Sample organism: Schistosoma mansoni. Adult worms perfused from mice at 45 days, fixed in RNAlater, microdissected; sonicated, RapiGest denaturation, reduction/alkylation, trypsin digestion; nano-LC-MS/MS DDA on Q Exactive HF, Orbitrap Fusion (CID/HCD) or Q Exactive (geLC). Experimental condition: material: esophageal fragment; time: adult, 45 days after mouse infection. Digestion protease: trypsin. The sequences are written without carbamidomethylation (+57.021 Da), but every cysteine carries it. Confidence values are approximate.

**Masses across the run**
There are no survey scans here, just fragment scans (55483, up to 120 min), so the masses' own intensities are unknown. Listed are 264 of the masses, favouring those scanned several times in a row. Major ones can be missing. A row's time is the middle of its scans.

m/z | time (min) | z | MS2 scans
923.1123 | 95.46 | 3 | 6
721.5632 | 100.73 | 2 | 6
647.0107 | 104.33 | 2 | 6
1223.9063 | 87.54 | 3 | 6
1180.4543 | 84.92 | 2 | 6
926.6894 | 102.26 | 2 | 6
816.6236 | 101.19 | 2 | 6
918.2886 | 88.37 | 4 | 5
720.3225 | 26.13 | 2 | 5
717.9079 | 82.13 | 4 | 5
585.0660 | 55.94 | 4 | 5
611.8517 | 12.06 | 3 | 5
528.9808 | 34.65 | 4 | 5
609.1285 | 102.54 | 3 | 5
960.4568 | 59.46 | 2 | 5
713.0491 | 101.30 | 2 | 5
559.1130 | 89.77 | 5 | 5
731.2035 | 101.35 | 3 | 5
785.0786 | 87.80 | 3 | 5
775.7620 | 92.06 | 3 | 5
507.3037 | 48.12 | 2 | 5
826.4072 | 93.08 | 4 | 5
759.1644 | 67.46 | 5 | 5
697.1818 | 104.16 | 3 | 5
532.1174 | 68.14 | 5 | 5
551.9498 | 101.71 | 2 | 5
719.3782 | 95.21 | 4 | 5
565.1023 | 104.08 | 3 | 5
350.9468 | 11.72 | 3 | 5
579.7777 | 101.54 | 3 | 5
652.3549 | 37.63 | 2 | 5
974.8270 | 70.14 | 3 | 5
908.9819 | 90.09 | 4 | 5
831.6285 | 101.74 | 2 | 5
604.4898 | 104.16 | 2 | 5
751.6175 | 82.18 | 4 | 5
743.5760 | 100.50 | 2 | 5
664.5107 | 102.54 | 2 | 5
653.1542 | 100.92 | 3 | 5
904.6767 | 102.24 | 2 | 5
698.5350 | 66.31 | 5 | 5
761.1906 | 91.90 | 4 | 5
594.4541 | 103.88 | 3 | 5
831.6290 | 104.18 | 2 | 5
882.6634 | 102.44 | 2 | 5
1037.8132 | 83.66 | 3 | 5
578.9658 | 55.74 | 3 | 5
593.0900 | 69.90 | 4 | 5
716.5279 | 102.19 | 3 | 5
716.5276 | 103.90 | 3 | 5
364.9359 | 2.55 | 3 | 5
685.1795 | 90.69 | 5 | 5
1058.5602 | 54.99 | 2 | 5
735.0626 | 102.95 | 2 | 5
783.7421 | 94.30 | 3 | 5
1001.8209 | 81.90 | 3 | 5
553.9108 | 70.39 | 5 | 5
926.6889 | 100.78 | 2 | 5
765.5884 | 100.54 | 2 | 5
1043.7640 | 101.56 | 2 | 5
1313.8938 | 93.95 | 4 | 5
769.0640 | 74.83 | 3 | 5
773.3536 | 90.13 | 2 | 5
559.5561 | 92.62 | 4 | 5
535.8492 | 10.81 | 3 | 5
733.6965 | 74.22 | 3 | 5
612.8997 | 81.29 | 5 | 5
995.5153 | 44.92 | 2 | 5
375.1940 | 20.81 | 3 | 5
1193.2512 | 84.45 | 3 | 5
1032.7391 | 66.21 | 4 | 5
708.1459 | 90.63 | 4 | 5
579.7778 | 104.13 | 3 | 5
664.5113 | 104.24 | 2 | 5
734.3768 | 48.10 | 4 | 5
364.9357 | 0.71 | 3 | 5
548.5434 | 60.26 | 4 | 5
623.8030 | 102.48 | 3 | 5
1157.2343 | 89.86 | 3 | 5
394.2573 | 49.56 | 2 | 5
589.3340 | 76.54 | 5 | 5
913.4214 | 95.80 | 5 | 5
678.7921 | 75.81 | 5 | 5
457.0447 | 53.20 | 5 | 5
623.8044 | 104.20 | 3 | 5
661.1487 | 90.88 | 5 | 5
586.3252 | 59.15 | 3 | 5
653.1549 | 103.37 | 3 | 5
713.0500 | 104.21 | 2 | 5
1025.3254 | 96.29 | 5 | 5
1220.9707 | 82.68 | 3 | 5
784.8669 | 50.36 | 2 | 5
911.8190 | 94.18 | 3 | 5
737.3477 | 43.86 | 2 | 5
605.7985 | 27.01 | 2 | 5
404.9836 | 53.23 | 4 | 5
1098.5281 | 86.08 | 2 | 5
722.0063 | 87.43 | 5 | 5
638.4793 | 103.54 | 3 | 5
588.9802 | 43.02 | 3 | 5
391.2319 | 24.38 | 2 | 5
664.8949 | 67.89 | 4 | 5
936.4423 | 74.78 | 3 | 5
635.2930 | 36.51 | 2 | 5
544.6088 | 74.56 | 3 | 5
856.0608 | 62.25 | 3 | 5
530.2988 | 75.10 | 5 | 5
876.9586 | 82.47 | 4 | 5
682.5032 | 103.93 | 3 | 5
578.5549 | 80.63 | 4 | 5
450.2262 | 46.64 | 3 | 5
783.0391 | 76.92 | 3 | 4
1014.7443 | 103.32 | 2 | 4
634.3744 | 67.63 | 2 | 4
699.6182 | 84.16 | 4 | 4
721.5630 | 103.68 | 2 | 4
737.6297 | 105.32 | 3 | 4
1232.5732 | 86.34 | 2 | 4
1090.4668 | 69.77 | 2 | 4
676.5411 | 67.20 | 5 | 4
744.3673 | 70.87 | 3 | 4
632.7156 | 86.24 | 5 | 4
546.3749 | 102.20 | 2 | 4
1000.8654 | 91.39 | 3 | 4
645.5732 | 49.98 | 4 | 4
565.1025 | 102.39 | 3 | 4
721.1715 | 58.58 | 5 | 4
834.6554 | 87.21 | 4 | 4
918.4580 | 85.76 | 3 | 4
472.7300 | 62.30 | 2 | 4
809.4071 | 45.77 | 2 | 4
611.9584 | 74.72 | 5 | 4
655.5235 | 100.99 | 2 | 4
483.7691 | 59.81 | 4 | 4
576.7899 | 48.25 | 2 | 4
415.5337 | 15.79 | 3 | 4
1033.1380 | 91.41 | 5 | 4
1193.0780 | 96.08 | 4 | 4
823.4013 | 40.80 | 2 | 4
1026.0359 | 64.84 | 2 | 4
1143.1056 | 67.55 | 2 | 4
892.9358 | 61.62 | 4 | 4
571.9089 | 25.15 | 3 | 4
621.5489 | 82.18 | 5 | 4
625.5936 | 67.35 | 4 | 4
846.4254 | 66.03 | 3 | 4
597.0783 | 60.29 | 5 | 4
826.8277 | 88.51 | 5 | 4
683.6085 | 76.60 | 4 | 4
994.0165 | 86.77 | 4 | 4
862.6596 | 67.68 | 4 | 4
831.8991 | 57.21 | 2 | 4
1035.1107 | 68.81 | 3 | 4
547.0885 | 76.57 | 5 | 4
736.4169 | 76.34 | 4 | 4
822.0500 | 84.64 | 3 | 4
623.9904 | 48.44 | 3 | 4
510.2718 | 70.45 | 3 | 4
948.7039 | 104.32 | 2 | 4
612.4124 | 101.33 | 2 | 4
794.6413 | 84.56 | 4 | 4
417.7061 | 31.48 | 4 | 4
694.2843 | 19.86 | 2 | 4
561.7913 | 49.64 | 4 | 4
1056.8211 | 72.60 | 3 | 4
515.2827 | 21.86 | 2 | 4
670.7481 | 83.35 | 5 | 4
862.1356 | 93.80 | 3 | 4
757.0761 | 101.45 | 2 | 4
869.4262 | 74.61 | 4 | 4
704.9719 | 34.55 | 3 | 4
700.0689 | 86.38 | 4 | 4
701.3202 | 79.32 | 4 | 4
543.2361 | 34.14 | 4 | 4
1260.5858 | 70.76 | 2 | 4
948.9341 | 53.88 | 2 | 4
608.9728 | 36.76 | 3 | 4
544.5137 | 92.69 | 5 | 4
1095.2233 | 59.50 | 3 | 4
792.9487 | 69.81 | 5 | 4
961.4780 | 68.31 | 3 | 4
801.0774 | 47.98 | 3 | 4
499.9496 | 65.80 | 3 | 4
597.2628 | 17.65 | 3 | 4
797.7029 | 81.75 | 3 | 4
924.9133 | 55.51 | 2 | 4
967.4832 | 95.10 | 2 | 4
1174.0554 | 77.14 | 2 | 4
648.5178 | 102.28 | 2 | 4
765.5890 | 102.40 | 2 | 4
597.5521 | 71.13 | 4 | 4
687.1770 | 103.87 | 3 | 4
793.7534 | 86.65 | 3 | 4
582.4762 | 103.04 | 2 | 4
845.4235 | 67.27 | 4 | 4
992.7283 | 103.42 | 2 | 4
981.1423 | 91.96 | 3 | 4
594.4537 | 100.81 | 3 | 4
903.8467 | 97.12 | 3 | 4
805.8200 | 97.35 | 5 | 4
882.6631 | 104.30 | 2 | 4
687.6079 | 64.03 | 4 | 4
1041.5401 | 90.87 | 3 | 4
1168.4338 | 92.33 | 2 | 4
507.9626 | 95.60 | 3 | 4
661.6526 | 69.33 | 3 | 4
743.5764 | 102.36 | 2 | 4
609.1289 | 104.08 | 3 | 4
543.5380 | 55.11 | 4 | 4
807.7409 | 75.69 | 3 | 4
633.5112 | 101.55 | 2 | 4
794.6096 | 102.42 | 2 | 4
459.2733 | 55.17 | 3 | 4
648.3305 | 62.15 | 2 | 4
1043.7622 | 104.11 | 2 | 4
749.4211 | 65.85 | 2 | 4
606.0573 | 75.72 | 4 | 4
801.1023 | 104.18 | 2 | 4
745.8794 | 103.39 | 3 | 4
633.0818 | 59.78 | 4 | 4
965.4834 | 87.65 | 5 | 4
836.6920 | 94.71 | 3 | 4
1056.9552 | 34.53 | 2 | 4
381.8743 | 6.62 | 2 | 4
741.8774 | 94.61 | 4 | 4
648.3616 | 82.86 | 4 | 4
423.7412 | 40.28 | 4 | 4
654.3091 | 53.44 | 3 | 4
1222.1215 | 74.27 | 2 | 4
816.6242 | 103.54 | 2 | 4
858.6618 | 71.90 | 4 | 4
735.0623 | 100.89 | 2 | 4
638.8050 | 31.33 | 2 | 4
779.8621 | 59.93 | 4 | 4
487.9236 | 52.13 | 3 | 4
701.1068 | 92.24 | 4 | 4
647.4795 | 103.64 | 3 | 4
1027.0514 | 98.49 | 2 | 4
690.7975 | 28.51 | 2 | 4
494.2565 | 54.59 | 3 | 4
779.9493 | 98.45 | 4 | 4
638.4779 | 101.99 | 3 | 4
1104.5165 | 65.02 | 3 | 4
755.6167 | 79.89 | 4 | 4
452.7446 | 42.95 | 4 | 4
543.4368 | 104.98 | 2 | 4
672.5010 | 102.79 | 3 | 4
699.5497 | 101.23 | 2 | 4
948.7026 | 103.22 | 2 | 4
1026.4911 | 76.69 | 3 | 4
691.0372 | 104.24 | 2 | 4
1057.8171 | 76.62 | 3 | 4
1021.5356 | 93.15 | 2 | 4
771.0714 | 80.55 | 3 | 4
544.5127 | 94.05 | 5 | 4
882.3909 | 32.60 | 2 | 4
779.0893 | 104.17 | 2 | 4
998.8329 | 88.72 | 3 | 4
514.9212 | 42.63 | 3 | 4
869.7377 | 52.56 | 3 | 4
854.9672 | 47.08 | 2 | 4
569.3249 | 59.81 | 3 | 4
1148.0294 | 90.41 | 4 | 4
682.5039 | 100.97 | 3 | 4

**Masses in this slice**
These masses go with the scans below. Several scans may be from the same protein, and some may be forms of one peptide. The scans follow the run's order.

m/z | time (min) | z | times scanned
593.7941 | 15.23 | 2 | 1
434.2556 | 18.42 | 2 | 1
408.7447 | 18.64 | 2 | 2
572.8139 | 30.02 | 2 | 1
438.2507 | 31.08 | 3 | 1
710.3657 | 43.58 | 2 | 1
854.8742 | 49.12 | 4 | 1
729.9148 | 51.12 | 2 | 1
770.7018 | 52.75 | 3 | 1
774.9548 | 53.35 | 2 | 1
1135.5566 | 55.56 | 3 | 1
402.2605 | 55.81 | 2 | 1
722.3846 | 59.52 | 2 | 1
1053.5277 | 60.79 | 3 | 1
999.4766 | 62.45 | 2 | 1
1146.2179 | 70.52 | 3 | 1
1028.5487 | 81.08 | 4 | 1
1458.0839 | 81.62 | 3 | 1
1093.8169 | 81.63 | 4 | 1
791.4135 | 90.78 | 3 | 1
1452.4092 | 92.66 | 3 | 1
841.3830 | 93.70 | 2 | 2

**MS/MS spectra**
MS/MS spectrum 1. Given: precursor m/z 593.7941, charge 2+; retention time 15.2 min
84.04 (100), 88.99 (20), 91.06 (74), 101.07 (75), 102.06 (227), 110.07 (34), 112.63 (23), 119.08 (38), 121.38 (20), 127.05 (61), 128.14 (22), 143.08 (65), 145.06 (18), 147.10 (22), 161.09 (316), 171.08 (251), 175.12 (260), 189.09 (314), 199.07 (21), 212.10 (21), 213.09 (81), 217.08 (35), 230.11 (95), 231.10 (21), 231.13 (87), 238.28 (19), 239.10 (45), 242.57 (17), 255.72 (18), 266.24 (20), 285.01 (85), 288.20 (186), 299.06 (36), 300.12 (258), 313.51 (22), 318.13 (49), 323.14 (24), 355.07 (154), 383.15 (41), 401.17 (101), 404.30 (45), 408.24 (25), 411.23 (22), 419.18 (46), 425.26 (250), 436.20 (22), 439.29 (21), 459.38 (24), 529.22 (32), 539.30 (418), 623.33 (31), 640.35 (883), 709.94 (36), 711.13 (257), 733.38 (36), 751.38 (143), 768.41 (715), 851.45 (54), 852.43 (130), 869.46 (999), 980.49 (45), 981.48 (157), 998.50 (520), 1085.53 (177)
Candidate: TSETQTNHLR [confident, 99%]
Source protein: Uncharacterized protein (A0A5K4FAK2)
Peaks accounted for: 869.46 (y7) | 640.35 (y5) | 768.41 (y6) | 998.50 (y8) | 539.30 (y4) | 161.09 (a2) | 189.09 (b2) | 175.12 (y1) | 300.12 (b3-H2O) | 171.08 (b2-H2O) | 425.26 (y3) | 102.06 (imm. E) | 288.20 (y2) | 1085.53 (y9) | 981.48 (y8-NH3) | 751.38 (y6-NH3) | 852.43 (y7-NH3) | 401.17 (b4-H2O) | 84.04 (imm. E-H2O) | 230.11 (internal TQ) | 213.09 (internal ET-H2O) | 101.07 (imm. Q) | 851.45 (y7-H2O) | 318.13 (b3) | 419.18 (b4) | 980.49 (y8-H2O) | 217.08 (internal SE) | 110.07 (imm. H) | 529.22 (b5-H2O) | 623.33 (y5-NH3) | 408.24 (y3-NH3) | 231.10 (internal ET) | 199.07 (internal SE-H2O) | 212.10 (internal TQ-H2O)

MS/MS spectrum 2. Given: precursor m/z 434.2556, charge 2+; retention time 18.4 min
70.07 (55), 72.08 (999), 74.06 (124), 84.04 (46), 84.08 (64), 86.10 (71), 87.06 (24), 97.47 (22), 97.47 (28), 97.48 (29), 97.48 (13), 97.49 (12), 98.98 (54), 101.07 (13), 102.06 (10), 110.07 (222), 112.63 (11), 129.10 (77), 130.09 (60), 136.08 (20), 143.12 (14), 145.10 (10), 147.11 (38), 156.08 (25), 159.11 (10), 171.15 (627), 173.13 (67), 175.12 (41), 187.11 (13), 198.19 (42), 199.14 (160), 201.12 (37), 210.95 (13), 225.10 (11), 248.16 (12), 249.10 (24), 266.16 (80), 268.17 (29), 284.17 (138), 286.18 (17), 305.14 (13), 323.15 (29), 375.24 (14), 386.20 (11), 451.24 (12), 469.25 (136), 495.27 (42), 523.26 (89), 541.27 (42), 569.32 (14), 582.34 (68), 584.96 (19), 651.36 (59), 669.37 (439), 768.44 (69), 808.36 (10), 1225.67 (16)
Candidate: VVSLGQHK [confident, 99%]
Source protein: Large ribosomal subunit protein eL6 (A0A5K4FBP0)
Peaks accounted for: 72.08 (imm. V) | 171.15 (a2) | 669.37 (y6) | 110.07 (imm. H) | 199.14 (b2) | 284.17 (y2) | 469.25 (y4) | 266.16 (y2-H2O) | 129.10 (y1-H2O) | 86.10 (imm. L/I) | 768.44 (y7) | 582.34 (y5) | 173.13 (internal SL-CO) | 84.08 (imm. K-NH3) | 130.09 (y1-NH3) | 651.36 (y6-H2O) | 84.04 (imm. Q-NH3) | 147.11 (y1) | 201.12 (internal SL) | 323.15 (internal GQH) | 268.17 (b3-H2O) | 286.18 (b3) | 101.07 (imm. Q) | 187.11 (internal VS) | 451.24 (y4-H2O) | 386.20 (internal SLGQ) | 159.11 (internal VS-CO)

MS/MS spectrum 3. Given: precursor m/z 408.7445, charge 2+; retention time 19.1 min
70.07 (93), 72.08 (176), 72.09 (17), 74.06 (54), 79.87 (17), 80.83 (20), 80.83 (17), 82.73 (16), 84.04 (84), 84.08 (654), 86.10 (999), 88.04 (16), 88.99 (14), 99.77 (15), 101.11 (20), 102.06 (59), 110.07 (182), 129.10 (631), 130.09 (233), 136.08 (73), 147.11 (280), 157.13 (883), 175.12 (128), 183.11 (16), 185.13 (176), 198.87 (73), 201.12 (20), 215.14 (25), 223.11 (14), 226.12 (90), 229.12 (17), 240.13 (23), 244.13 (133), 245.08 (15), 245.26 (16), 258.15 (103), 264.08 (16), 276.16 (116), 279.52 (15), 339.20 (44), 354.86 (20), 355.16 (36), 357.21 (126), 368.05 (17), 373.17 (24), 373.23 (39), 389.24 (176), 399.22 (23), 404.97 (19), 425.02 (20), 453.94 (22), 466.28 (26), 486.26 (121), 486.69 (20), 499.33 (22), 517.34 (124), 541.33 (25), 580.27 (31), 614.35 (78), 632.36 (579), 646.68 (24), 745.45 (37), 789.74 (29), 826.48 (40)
Candidate: ALDKIEK [confident, 99%]
Source protein: Oligomycin sensitivity conferral protein (G4LWT1)
Peaks accounted for: 86.10 (imm. L/I) | 157.13 (a2) | 84.08 (imm. K-NH3) | 129.10 (y1-H2O) | 632.36 (y5) | 147.11 (y1) | 130.09 (y1-NH3) | 185.13 (b2) | 389.24 (y3) | 244.13 (internal DK) | 357.21 (internal LDK) | 517.34 (y4) | 486.26 (internal DKIE) | 276.16 (y2) | 258.15 (y2-H2O) | 84.04 (imm. E-H2O) | 614.35 (y5-H2O) | 102.06 (imm. E) | 373.23 (y6(2+)) | 745.45 (y6) | 541.33 (b5) | 499.33 (y4-H2O) | 101.11 (imm. K) | 201.12 (internal LD-CO) | 229.12 (internal LD) | 88.04 (imm. D)

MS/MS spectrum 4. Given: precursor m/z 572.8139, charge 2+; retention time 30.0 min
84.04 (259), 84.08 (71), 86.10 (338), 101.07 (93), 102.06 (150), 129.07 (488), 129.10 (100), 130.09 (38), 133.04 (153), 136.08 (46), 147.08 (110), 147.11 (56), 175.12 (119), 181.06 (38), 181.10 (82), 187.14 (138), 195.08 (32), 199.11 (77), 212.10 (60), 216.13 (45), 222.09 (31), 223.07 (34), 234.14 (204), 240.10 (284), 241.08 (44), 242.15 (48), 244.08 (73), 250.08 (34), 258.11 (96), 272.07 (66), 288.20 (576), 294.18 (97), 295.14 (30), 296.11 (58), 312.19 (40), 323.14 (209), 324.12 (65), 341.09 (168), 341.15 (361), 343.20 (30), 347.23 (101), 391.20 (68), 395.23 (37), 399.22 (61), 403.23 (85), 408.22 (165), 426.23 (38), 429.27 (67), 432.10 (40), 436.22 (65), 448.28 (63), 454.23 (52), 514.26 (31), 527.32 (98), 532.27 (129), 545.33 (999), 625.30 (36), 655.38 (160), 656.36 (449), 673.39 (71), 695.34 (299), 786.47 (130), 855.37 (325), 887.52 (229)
Candidate: EQTLQPTISK [confident, 99%]
Source protein: Large ribosomal subunit protein eL6 (A0A5K4FBP0)
Peaks accounted for: 545.33 (y5) | 656.36 (y6-NH3) | 341.15 (b3-H2O) | 86.10 (imm. L/I) | 240.10 (b2-H2O) | 84.04 (imm. E-H2O) | 887.52 (y8) | 234.14 (y2) | 655.38 (y6-H2O) | 102.06 (a1) | 786.47 (y7) | 347.23 (y3) | 129.10 (y1-H2O) | 527.32 (y5-H2O) | 294.18 (internal PTI-H2O) | 258.11 (b2) | 101.07 (imm. Q) | 181.10 (internal PT-H2O) | 199.11 (internal PT) | 673.39 (y6) | 84.08 (imm. K-NH3) | 448.28 (y4) | 399.22 (internal PTIS) | 147.11 (y1) | 454.23 (b4-H2O) | 242.15 (internal LQ) | 216.13 (y2-H2O) | 241.08 (b2-NH3) | 312.19 (internal PTI) | 130.09 (y1-NH3) | 343.20 (internal QTL)
Probably mixed in: ECCYEDIR (2+), giving 175.12 (y1) | 288.20 (y2) | 403.23 (y3) | 532.27 (y4) | 695.34 (y5) | 855.37 (y6)

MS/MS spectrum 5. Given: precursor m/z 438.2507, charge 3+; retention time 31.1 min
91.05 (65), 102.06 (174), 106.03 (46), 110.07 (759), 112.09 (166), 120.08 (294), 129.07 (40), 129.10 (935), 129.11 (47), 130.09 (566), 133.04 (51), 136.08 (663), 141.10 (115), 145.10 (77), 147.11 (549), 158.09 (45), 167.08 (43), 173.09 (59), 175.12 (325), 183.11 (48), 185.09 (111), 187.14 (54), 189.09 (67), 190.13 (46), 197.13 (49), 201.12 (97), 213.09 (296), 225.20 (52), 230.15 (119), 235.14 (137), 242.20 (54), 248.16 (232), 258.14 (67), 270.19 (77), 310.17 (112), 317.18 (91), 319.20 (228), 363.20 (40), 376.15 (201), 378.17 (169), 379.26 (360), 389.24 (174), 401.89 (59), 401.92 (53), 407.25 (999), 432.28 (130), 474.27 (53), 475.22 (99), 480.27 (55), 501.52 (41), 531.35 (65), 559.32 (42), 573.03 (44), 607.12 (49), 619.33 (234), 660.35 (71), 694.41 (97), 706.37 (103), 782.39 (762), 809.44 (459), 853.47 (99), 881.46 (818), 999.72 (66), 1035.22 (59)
Candidate: RIHPDYVIATK [confident, 99%]
Source protein: Large ribosomal subunit protein eL6 (A0A5K4FBP0)
Peaks accounted for: 407.25 (b3) | 129.10 (y1-H2O) | 881.46 (b7) | 782.39 (b6) | 110.07 (imm. H) | 136.08 (imm. Y) | 130.09 (y1-NH3) | 147.11 (y1) | 809.44 (y7) | 379.26 (a3) | 213.09 (internal PD) | 619.33 (b5) | 248.16 (y2) | 319.20 (y3) | 376.15 (internal PDY) | 389.24 (b3-H2O) | 378.17 (internal DYV) | 112.09 (imm. R-NH3) | 432.28 (y4) | 230.15 (y2-H2O) | 310.17 (b5(2+)) | 185.09 (internal PD-CO) | 475.22 (internal PDYV) | 853.47 (a7) | 694.41 (y6) | 145.10 (internal AT-CO) | 270.19 (b2) | 531.35 (y5) | 173.09 (internal AT) | 242.20 (a2) | 129.11 (a1)

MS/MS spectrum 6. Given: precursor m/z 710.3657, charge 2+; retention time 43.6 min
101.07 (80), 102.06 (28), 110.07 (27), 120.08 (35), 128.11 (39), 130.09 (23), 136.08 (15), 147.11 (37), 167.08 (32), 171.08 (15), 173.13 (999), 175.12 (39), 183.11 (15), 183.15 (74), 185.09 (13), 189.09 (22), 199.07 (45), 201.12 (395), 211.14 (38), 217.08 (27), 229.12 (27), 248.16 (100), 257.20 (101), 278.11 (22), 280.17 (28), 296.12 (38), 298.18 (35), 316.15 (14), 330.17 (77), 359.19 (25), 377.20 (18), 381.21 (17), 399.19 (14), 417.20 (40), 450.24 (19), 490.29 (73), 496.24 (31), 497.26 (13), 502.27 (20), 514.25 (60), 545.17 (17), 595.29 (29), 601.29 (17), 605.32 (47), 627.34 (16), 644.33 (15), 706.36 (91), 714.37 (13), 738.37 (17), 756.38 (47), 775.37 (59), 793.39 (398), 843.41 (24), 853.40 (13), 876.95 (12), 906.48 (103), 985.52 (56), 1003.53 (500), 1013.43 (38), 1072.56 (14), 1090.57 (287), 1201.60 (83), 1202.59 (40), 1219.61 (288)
Candidate: TVESPLSTDLETK [confident, 99%]
Source protein: Large ribosomal subunit protein eL6 (A0A5K4FBP0)
Peaks accounted for: 173.13 (a2) | 1003.53 (y9) | 793.39 (y7) | 201.12 (b2) | 1219.61 (y11) | 1090.57 (y10) | 906.48 (y8) | 248.16 (y2) | 706.36 (y6) | 1201.60 (y11-H2O) | 330.17 (b3) | 183.15 (internal PL-CO) | 490.29 (y4) | 514.25 (b5) | 985.52 (y9-H2O) | 605.32 (y5) | 199.07 (internal ES-H2O) | 1202.59 (y11-NH3) | 417.20 (b4) | 211.14 (internal PL) | 147.11 (y1) | 298.18 (internal SPL) | 167.08 (internal SP-H2O) | 496.24 (b5-H2O) | 102.06 (imm. E) | 280.17 (internal SPL-H2O) | 217.08 (internal ES) | 229.12 (internal VE) | 359.19 (y3-H2O) | 130.09 (y1-NH3) | 189.09 (internal ST) | 502.27 (y9(2+)) | 377.20 (y3) | 627.34 (b6) | 183.11 (b2-H2O) | 171.08 (internal ST-H2O) | 399.19 (b4-H2O) | 316.15 (internal VES) | 1072.56 (y10-H2O) | 714.37 (b7) | 185.09 (internal SP)

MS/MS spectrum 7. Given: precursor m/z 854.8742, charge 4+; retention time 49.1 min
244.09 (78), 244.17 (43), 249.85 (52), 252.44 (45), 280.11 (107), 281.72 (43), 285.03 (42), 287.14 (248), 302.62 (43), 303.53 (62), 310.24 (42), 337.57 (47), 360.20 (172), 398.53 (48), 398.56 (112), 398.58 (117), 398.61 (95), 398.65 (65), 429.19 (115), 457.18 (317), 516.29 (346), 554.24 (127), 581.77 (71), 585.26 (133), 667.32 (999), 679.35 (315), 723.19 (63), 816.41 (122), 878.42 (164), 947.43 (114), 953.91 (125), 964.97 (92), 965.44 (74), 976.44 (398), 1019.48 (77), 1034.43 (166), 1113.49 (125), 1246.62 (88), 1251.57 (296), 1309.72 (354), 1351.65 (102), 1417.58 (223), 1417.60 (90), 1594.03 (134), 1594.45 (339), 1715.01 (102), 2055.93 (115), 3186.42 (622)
Candidate: N[Deamidated]GFHPIPNSTNAVCFVNEGSCHCHYGVGQR [probable, 90%]
Source protein: Uncharacterized protein (A0A5K4FAK2)
Peaks accounted for: 667.32 (b6) | 976.44 (y8) | 516.29 (y5) | 457.18 (b4) | 679.35 (y6) | 1251.57 (b12) | 287.14 (internal TNA) | 1417.58 (y12) | 360.20 (y3) | 878.42 (b8) | 585.26 (internal PNSTNA) | 554.24 (b5) | 953.91 (y16(2+)) | 1113.49 (y9) | 816.41 (y7) | 429.19 (a4) | 947.43 (b9-H2O) | 244.09 (internal NE) | 965.44 (b9) | 581.77 (b11-H2O(2+))

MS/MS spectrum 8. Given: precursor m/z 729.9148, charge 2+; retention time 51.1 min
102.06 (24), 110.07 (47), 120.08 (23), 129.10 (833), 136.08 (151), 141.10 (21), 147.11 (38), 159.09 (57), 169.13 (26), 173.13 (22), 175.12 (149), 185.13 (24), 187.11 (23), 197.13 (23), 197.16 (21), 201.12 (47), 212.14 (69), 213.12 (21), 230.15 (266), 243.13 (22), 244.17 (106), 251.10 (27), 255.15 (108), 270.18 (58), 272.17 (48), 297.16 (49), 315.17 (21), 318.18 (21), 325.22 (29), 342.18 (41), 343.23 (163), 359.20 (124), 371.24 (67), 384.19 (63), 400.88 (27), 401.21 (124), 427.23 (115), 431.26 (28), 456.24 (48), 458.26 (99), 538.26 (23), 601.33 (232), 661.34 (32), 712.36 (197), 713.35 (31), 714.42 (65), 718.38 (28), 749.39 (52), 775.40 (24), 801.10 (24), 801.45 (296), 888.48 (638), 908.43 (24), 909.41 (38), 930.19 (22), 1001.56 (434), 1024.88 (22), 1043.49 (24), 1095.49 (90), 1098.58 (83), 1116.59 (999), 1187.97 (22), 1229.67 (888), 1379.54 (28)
Candidate: TKIDLSSLSLPER [confident, 98%]
Source protein: Large ribosomal subunit protein eL6 (A0A5K4FBP0)
Peaks accounted for: 1116.59 (y10) | 1229.67 (y11) | 888.48 (y8) | 1001.56 (y9) | 801.45 (y7) | 230.15 (b2) | 601.33 (y5) | 343.23 (b3) | 175.12 (y1) | 401.21 (y3) | 458.26 (b4) | 1098.58 (y10-H2O) | 212.14 (b2-H2O) | 714.42 (y6) | 384.19 (y3-NH3) | 201.12 (internal LS) | 325.22 (b3-H2O) | 102.06 (imm. E) | 173.13 (internal LS-CO) | 213.12 (b2-NH3)

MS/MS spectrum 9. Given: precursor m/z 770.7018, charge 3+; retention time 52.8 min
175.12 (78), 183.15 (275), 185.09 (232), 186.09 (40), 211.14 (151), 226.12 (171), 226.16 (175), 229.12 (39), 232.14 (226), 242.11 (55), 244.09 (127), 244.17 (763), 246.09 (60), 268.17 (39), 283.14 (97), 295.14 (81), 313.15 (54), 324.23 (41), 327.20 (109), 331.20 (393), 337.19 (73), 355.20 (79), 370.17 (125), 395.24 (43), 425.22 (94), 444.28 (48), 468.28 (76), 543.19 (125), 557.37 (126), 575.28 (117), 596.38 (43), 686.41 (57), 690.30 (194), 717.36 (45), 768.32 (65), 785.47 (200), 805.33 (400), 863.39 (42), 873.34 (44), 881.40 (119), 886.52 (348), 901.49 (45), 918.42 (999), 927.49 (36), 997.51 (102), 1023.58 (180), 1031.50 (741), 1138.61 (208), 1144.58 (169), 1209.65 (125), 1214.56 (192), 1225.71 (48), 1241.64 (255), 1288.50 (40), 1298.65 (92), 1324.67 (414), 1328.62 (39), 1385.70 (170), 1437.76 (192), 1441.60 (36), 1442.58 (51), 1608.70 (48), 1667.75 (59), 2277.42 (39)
Candidate: SPQGMNEEIDADHTVELLSPK [confident, 99%]
Source protein: Large ribosomal subunit protein eL6 (A0A5K4FBP0)
Peaks accounted for: 244.17 (y2) | 1324.67 (y12) | 331.20 (y3) | 886.52 (y8) | 185.09 (b2) | 1138.61 (y10) | 785.47 (y7) | 1437.76 (y13) | 1023.58 (y9) | 226.16 (y2-H2O) | 557.37 (y5) | 1209.65 (y11) | 370.17 (b4) | 283.14 (internal PQG) | 295.14 (b3-H2O) | 686.41 (y6) | 313.15 (b3) | 444.28 (y4) | 873.34 (b8)

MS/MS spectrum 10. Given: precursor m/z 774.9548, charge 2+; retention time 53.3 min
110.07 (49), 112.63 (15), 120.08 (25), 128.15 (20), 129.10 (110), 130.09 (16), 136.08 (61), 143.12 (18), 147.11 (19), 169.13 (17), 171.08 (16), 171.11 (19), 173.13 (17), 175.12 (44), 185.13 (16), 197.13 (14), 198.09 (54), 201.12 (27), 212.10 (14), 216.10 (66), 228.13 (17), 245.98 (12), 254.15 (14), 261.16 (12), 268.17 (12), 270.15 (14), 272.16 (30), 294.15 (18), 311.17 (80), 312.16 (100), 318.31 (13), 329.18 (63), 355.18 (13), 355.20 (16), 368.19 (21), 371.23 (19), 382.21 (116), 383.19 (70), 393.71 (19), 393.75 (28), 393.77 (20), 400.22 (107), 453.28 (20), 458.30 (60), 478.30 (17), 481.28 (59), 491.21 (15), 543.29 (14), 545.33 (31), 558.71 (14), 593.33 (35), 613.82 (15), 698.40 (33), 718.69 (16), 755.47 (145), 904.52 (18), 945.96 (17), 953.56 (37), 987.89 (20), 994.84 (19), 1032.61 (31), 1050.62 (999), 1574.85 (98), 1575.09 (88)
Candidate: QSIAVPPTPLSPTLK [confident, 99%]
Source protein: Uncharacterized protein (A0A5K4FAK2)
Peaks accounted for: 1050.62 (y10) | 755.47 (y7) | 382.21 (b4-H2O) | 129.10 (y1-H2O) | 400.22 (b4) | 312.16 (b3-NH3) | 311.17 (b3-H2O) | 383.19 (b4-NH3) | 216.10 (b2) | 329.18 (b3) | 458.30 (y4) | 481.28 (b5-H2O) | 198.09 (b2-H2O) | 953.56 (y9) | 593.33 (internal PPTPLS) | 1032.61 (y10-H2O) | 545.33 (y5) | 272.16 (internal SIA) | 201.12 (internal SI) | 147.11 (y1) | 171.11 (internal AV) | 143.12 (internal AV-CO) | 173.13 (internal SI-CO) | 169.13 (internal VP-CO) | 185.13 (internal IA) | 130.09 (y1-NH3) | 197.13 (internal VP) | 254.15 (internal SIA-H2O) | 268.17 (internal AVP)

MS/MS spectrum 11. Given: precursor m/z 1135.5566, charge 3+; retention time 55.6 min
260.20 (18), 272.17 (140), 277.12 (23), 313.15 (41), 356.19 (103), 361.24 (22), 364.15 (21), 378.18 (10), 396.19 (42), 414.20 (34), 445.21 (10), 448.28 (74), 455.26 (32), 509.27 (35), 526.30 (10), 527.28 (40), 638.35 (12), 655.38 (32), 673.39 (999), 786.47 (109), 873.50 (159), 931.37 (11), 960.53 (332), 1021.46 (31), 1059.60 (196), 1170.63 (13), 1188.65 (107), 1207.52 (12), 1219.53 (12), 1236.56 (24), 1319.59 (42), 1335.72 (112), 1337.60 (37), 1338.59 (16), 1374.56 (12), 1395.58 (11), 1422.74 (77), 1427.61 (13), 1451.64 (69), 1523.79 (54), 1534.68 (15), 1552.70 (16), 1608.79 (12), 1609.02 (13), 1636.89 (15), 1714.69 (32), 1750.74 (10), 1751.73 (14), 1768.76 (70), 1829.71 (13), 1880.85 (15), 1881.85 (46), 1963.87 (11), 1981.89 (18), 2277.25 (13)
Candidate: NIQVADNHENTTNTSELTSFEVSSIPQSTIK [confident, 99%]
Source protein: Large ribosomal subunit protein eL6 (A0A5K4FBP0)
Peaks accounted for: 673.39 (y6) | 960.53 (y9) | 1059.60 (y10) | 873.50 (y8) | 1335.72 (y12) | 786.47 (y7) | 1188.65 (y11) | 356.19 (b3) | 1422.74 (y13) | 448.28 (y4) | 1768.76 (b16) | 1451.64 (b13) | 1523.79 (y14) | 1881.85 (b17) | 1319.59 (b12-H2O) | 313.15 (internal PQS) | 527.28 (internal PQSTI) | 1337.60 (b12) | 509.27 (b5-NH3) | 414.20 (internal QVAD) | 455.26 (b4) | 655.38 (y6-H2O) | 1021.46 (b9) | 1236.56 (b11) | 277.12 (internal FE) | 361.24 (y3) | 364.15 (internal SFE) | 260.20 (y2) | 1552.70 (b14) | 1636.89 (y15) | 1534.68 (b14-H2O) | 1751.73 (b16-NH3) | 1170.63 (y11-H2O) | 1219.53 (b11-NH3) | 526.30 (b5) | 1750.74 (b16-H2O)

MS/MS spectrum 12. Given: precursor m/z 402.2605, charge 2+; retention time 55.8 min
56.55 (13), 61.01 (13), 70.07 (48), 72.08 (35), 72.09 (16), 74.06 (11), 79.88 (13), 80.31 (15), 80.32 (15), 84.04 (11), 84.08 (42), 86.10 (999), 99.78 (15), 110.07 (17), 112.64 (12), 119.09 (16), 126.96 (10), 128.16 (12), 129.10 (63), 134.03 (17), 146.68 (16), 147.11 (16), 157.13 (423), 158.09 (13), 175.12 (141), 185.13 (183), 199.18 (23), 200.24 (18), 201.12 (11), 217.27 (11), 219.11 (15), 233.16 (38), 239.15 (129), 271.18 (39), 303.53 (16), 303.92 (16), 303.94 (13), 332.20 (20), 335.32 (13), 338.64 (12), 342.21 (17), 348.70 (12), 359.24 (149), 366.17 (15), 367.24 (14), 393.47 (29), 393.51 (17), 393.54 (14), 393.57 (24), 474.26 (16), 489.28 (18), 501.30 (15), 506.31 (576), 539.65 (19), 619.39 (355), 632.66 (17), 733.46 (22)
Candidate: ALIFALR [probable, 85%]; alternatively something unlisted [unlikely, 15%]
Source protein: PAT complex subunit CCDC47 (A0A5K4ENQ8)
Peaks accounted for: 86.10 (imm. L/I) | 506.31 (y4) | 157.13 (a2) | 619.39 (y5) | 185.13 (b2) | 359.24 (y3) | 175.12 (y1) | 271.18 (y2-NH3) | 332.20 (internal IFA) | 489.28 (y4-NH3) | 342.21 (y3-NH3) | 219.11 (internal FA) | 158.09 (y1-NH3)

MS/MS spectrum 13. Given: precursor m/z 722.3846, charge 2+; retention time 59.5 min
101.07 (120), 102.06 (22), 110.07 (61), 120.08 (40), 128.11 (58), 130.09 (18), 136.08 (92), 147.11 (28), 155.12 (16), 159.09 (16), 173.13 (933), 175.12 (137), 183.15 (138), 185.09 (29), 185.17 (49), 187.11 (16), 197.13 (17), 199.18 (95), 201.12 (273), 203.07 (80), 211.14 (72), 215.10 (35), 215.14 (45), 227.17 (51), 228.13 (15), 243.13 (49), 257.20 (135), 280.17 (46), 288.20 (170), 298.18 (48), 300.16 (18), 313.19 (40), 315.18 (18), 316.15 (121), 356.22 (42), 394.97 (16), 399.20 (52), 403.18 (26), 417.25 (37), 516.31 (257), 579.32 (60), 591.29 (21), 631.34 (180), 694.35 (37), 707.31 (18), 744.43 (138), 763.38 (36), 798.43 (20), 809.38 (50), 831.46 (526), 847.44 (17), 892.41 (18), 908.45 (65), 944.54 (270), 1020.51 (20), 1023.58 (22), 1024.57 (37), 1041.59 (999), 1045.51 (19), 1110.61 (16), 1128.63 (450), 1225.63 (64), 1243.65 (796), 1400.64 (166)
Candidate: TVDSPLSIDVELR [probable, 90%]
Source protein: Large ribosomal subunit protein eL6 (A0A5K4FBP0)
Peaks accounted for: 1041.59 (y9) | 173.13 (a2) | 1243.65 (y11) | 831.46 (y7) | 1128.63 (y10) | 201.12 (b2) | 944.54 (y8) | 516.31 (y4) | 631.34 (y5) | 288.20 (y2) | 744.43 (y6) | 183.15 (internal PL-CO) | 175.12 (y1) | 316.15 (b3) | 203.07 (internal DS) | 211.14 (internal PL) | 1225.63 (y11-H2O) | 243.13 (internal EL) | 298.18 (internal SPL) | 280.17 (internal SPL-H2O) | 215.14 (internal EL-CO) | 1024.57 (y9-NH3) | 417.25 (y3) | 215.10 (internal VD) | 185.09 (internal SP) | 403.18 (b4) | 1023.58 (y9-H2O) | 102.06 (imm. E) | 1110.61 (y10-H2O) | 187.11 (internal VD-CO)
Probably mixed in: LLELAQVPEEHVDDFASVR (3+), giving 227.17 (b2) | 356.22 (b3) | 579.32 (y5) | 694.35 (y6) | 809.38 (y7) | 908.45 (y8) | 1045.51 (y9) | 1400.64 (y12)

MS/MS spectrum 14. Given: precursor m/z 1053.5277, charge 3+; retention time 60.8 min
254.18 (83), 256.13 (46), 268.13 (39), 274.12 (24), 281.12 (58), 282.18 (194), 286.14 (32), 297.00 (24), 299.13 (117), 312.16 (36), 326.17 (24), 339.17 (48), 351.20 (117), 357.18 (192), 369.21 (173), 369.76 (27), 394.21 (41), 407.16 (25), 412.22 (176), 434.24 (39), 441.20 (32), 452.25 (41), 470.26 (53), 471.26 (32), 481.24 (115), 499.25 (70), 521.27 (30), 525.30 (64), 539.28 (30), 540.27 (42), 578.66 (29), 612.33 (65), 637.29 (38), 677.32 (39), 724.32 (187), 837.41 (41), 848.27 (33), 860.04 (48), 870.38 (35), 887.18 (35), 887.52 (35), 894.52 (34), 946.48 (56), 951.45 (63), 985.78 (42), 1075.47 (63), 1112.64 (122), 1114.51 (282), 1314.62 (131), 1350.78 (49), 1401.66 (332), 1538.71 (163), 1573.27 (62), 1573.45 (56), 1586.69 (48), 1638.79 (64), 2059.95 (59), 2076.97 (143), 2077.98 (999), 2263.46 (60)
Candidate: STPAISPNSLIPVDEVHSTVYNISSSSNSR [probable, 90%]
Source protein: Large ribosomal subunit protein eL6 (A0A5K4FBP0)
Peaks accounted for: 2077.98 (y19) | 1401.66 (y13) | 1114.51 (y10) | 282.18 (internal PAI) | 357.18 (b4) | 724.32 (y7) | 412.22 (internal ISPN) | 369.21 (internal PAIS) | 1538.71 (y14) | 1314.62 (y12) | 299.13 (internal SPN) | 525.30 (internal PNSLI) | 951.45 (y9) | 2059.95 (y19-H2O) | 281.12 (internal SPN-H2O) | 470.26 (b5) | 339.17 (b4-H2O) | 540.27 (internal PVDEV) | 452.25 (b5-H2O) | 837.41 (y8) | 677.32 (internal PVDEVH) | 268.13 (b3-H2O) | 637.29 (y6) | 312.16 (internal PVD) | 286.14 (b3) | 441.20 (internal PVDE) | 539.28 (b6-H2O)

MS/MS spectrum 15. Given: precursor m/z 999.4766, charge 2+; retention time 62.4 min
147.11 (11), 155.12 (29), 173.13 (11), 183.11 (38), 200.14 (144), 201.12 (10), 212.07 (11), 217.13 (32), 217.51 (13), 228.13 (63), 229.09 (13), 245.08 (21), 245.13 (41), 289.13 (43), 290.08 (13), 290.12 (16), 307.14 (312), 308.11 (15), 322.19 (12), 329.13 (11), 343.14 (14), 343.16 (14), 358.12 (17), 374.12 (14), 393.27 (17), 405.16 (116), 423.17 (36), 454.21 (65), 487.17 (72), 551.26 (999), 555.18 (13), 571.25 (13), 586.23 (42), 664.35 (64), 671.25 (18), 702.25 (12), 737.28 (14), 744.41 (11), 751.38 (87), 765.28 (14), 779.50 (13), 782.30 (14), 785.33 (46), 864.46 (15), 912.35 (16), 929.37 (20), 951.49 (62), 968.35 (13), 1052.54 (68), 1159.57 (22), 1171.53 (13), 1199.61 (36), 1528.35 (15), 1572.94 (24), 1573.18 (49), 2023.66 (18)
Candidate: NIDNNNNFTSLSIPFCK [confident, 99%]
Source protein: Large ribosomal subunit protein eL6 (A0A5K4FBP0)
Peaks accounted for: 551.26 (y4) | 307.14 (y2) | 200.14 (a2) | 405.16 (internal PFC) | 751.38 (y6) | 1052.54 (y9) | 454.21 (y3) | 664.35 (y5) | 228.13 (b2) | 951.49 (y8) | 289.13 (y2-H2O) | 245.13 (internal PF) | 183.11 (internal SL-H2O) | 1199.61 (y10) | 217.13 (internal PF-CO) | 929.37 (b8-NH3) | 290.12 (y2-NH3) | 308.11 (internal FC) | 864.46 (y7) | 343.16 (b3) | 343.14 (internal NNN) | 782.30 (b7-NH3) | 571.25 (b5) | 229.09 (internal NN) | 147.11 (y1) | 173.13 (internal SL-CO) | 201.12 (internal SL)

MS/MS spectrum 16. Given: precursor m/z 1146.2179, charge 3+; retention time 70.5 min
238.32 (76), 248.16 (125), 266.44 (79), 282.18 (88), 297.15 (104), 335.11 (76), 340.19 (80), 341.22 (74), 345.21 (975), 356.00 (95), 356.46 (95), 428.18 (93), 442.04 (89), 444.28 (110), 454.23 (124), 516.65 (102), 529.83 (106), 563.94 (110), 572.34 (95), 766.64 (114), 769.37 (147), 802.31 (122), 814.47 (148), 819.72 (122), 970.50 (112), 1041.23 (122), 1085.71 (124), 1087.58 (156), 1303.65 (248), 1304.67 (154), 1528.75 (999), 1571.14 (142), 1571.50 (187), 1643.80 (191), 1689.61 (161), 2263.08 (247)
Candidate: INISCSDTTFPELNSIDPQSECIIEQVPTK picked at isotope +1 [probable, 90%]
Source protein: Large ribosomal subunit protein eL6 (A0A5K4FBP0)
Peaks accounted for: 1528.75 (y13) | 345.21 (y3) | 1303.65 (y11) | 1643.80 (y14) | 1087.58 (y9) | 814.47 (y7) | 248.16 (y2) | 454.23 (internal PELN) | 444.28 (y4) | 572.34 (y5) | 428.18 (internal DPQS) | 340.19 (internal PEL) | 341.22 (b3)

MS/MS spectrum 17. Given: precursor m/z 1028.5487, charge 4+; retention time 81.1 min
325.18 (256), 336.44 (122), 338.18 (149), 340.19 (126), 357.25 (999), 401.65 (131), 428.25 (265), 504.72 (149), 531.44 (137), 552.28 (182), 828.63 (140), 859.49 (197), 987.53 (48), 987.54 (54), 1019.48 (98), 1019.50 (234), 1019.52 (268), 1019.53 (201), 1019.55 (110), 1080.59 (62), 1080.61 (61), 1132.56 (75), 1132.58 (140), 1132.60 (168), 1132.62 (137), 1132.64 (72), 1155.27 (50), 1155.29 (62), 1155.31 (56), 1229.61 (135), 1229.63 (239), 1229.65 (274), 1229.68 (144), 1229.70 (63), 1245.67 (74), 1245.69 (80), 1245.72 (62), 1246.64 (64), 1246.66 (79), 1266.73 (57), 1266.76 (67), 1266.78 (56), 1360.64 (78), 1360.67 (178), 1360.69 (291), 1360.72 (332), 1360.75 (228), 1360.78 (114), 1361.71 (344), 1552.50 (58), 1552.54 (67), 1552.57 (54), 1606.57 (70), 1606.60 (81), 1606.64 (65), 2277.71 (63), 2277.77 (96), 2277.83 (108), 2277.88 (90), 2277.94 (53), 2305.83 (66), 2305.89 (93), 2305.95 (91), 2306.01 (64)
Candidate: [Gln->pyro-Glu]-QKPNTPLEQIIDPINSQSINLINQSINQQSNSTILPK [probable, 90%]
Source protein: Large ribosomal subunit protein eL6 (A0A5K4FBP0)
Peaks accounted for: 357.25 (y3) | 1360.72 (b12) | 1229.65 (y11) | 1019.52 (b9) | 428.25 (internal SINL) | 325.18 (internal PIN) | 859.49 (y8) | 552.28 (b5) | 1132.60 (b10) | 340.19 (internal PLE) | 1245.69 (b11) | 987.54 (y9)

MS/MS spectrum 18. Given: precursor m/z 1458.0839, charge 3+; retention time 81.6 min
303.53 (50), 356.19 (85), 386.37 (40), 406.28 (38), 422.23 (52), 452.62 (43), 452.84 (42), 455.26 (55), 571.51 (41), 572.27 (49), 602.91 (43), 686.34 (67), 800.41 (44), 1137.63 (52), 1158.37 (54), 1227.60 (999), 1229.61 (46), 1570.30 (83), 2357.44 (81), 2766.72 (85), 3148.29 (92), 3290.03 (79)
Candidate: QNIVILEVNNPSEQILNESQIIISNDNIPTTELTYTSSK [possible, 60%]; alternatively something unlisted [possible, 40%]
Source protein: Large ribosomal subunit protein eL6 (A0A5K4FBP0), if the peptide is right
Peaks accounted for: 1227.60 (y11) | 356.19 (b3) | 686.34 (y6) | 455.26 (b4) | 1137.63 (b10) | 422.23 (y4)

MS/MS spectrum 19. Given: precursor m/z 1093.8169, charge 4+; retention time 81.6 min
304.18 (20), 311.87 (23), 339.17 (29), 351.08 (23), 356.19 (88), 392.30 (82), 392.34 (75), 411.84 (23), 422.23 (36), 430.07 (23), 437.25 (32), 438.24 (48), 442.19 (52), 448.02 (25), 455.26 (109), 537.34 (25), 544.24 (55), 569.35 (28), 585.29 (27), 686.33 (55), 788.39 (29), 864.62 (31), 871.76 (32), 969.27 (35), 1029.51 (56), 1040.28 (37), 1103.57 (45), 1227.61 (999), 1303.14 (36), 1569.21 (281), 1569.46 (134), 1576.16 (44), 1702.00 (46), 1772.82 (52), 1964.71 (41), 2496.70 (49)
Candidate: QNIVILEVNNPSEQILNESQIIISNDNIPTTELTYTSSK [possible, 60%]; alternatively something unlisted [possible, 40%]
Source protein: Large ribosomal subunit protein eL6 (A0A5K4FBP0), if the peptide is right
Peaks accounted for: 1227.61 (y11) | 455.26 (b4) | 356.19 (b3) | 1029.51 (y9) | 686.33 (y6) | 442.19 (internal PSEQ) | 438.24 (b4-NH3) | 422.23 (y4) | 437.25 (b4-H2O) | 339.17 (b3-NH3) | 585.29 (y5)

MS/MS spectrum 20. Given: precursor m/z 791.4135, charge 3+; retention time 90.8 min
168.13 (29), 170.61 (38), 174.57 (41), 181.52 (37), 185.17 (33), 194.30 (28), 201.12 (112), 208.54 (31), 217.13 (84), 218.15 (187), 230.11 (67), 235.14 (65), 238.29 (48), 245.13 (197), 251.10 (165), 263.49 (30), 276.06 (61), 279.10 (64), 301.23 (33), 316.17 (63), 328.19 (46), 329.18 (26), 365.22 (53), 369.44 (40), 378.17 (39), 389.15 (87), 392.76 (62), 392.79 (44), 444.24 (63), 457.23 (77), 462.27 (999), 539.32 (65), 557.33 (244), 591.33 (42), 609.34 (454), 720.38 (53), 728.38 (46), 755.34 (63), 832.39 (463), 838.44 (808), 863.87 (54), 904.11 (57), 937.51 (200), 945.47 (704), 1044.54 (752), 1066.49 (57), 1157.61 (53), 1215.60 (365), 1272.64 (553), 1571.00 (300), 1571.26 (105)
Candidate: KTVDICDLVLDYVTQFPFAK [confident, 99%]
Source protein: Uncharacterized protein (A0A5K4FAK2)
Peaks accounted for: 462.27 (y4) | 838.44 (y7) | 1044.54 (b9) | 945.47 (b8) | 1272.64 (b11) | 832.39 (b7) | 609.34 (y5) | 1215.60 (y10) | 557.33 (b5) | 937.51 (y8) | 245.13 (internal FP) | 218.15 (y2) | 251.10 (internal DY-CO) | 201.12 (y2-NH3) | 389.15 (internal DIC) | 217.13 (internal FP-CO) | 230.11 (internal TQ) | 539.32 (b5-H2O) | 279.10 (internal DY) | 316.17 (internal PFA) | 444.24 (b4) | 276.06 (internal CD) | 365.22 (y3) | 720.38 (y6-NH3) | 328.19 (internal VDI) | 378.17 (internal DYV) | 329.18 (internal VTQ)

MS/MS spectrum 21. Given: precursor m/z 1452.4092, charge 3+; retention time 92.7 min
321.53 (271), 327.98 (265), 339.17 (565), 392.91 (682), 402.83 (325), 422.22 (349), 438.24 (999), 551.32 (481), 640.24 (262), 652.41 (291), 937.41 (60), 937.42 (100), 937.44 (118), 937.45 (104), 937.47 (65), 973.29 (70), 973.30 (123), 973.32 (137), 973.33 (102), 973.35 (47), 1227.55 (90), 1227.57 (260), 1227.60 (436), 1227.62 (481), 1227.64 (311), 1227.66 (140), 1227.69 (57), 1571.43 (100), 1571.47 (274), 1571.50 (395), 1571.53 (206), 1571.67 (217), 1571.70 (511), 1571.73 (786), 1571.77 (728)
Candidate: [Gln->pyro-Glu]-QNIVILEVNNPSEQILNESQIIISNDNIPTTELTYTSSK [possible, 60%]; alternatively something unlisted [possible, 40%]
Source protein: Large ribosomal subunit protein eL6 (A0A5K4FBP0), if the peptide is right
Peaks accounted for: 438.24 (b4) | 339.17 (b3) | 1227.62 (y11) | 551.32 (b5) | 422.22 (y4)

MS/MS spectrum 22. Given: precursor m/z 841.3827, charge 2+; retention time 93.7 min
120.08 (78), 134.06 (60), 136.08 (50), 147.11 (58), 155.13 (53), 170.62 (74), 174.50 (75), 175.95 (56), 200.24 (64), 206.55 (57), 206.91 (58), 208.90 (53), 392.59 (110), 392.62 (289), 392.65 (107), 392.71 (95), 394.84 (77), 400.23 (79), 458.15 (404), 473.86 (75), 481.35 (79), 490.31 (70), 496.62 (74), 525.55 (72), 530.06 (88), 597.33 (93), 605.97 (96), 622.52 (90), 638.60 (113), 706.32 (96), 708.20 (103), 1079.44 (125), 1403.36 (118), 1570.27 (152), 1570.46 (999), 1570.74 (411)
Candidate: not identified

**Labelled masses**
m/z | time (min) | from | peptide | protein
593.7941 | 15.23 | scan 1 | TSETQTNHLR | Uncharacterized protein (A0A5K4FAK2)
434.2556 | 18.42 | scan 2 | VVSLGQHK | Large ribosomal subunit protein eL6 (A0A5K4FBP0)
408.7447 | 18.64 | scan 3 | ALDKIEK | Oligomycin sensitivity conferral protein (G4LWT1)
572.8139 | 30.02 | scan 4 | EQTLQPTISK | Large ribosomal subunit protein eL6 (A0A5K4FBP0)
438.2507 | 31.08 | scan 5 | RIHPDYVIATK | Large ribosomal subunit protein eL6 (A0A5K4FBP0)
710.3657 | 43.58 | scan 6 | TVESPLSTDLETK | Large ribosomal subunit protein eL6 (A0A5K4FBP0)
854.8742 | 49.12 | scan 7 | N[Deamidated]GFHPIPNSTNAVCFVNEGSCHCHYGVGQR | Uncharacterized protein (A0A5K4FAK2)
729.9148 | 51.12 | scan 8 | TKIDLSSLSLPER | Large ribosomal subunit protein eL6 (A0A5K4FBP0)
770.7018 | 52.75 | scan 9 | SPQGMNEEIDADHTVELLSPK | Large ribosomal subunit protein eL6 (A0A5K4FBP0)
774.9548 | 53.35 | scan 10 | QSIAVPPTPLSPTLK | Uncharacterized protein (A0A5K4FAK2)
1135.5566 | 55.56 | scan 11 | NIQVADNHENTTNTSELTSFEVSSIPQSTIK | Large ribosomal subunit protein eL6 (A0A5K4FBP0)
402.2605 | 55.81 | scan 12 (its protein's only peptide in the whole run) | ALIFALR | PAT complex subunit CCDC47 (A0A5K4ENQ8) (rests on one peptide)
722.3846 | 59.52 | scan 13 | TVDSPLSIDVELR | Large ribosomal subunit protein eL6 (A0A5K4FBP0)
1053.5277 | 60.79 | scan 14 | STPAISPNSLIPVDEVHSTVYNISSSSNSR | Large ribosomal subunit protein eL6 (A0A5K4FBP0)
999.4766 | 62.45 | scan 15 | NIDNNNNFTSLSIPFCK | Large ribosomal subunit protein eL6 (A0A5K4FBP0)
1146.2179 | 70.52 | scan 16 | INISCSDTTFPELNSIDPQSECIIEQVPTK picked at isotope +1 | Large ribosomal subunit protein eL6 (A0A5K4FBP0)
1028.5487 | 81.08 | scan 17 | [Gln->pyro-Glu]-QKPNTPLEQIIDPINSQSINLINQSINQQSNSTILPK | Large ribosomal subunit protein eL6 (A0A5K4FBP0)
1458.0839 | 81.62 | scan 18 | QNIVILEVNNPSEQILNESQIIISNDNIPTTELTYTSSK (uncertain) | Large ribosomal subunit protein eL6 (A0A5K4FBP0), if the peptide is right
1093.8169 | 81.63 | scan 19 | QNIVILEVNNPSEQILNESQIIISNDNIPTTELTYTSSK (uncertain) | Large ribosomal subunit protein eL6 (A0A5K4FBP0), if the peptide is right
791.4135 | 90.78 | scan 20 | KTVDICDLVLDYVTQFPFAK | Uncharacterized protein (A0A5K4FAK2)
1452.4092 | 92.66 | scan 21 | [Gln->pyro-Glu]-QNIVILEVNNPSEQILNESQIIISNDNIPTTELTYTSSK (uncertain) | Large ribosomal subunit protein eL6 (A0A5K4FBP0), if the peptide is right
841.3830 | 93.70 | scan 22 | unknown | -

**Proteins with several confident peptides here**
- Scans 1, 7, 10 and 20: 4 peptides of Uncharacterized protein (A0A5K4FAK2). These scans cover residues 39-58, 100-114, 131-140 and 268-297 of its 305 residues.
- Scans 2, 4, 5, 6, 8, 9, 11, 13, 14, 15, 16 and 17: 12 peptides of Large ribosomal subunit protein eL6 (A0A5K4FBP0). These scans cover residues 533-569, 603-623, 689-718, 893-902, 952-964, 987-1017, 1024-1036, 1084-1130, 1290-1297 and 1317-1340 of its 1431 residues. Scans 18, 19 and 21 may belong here too.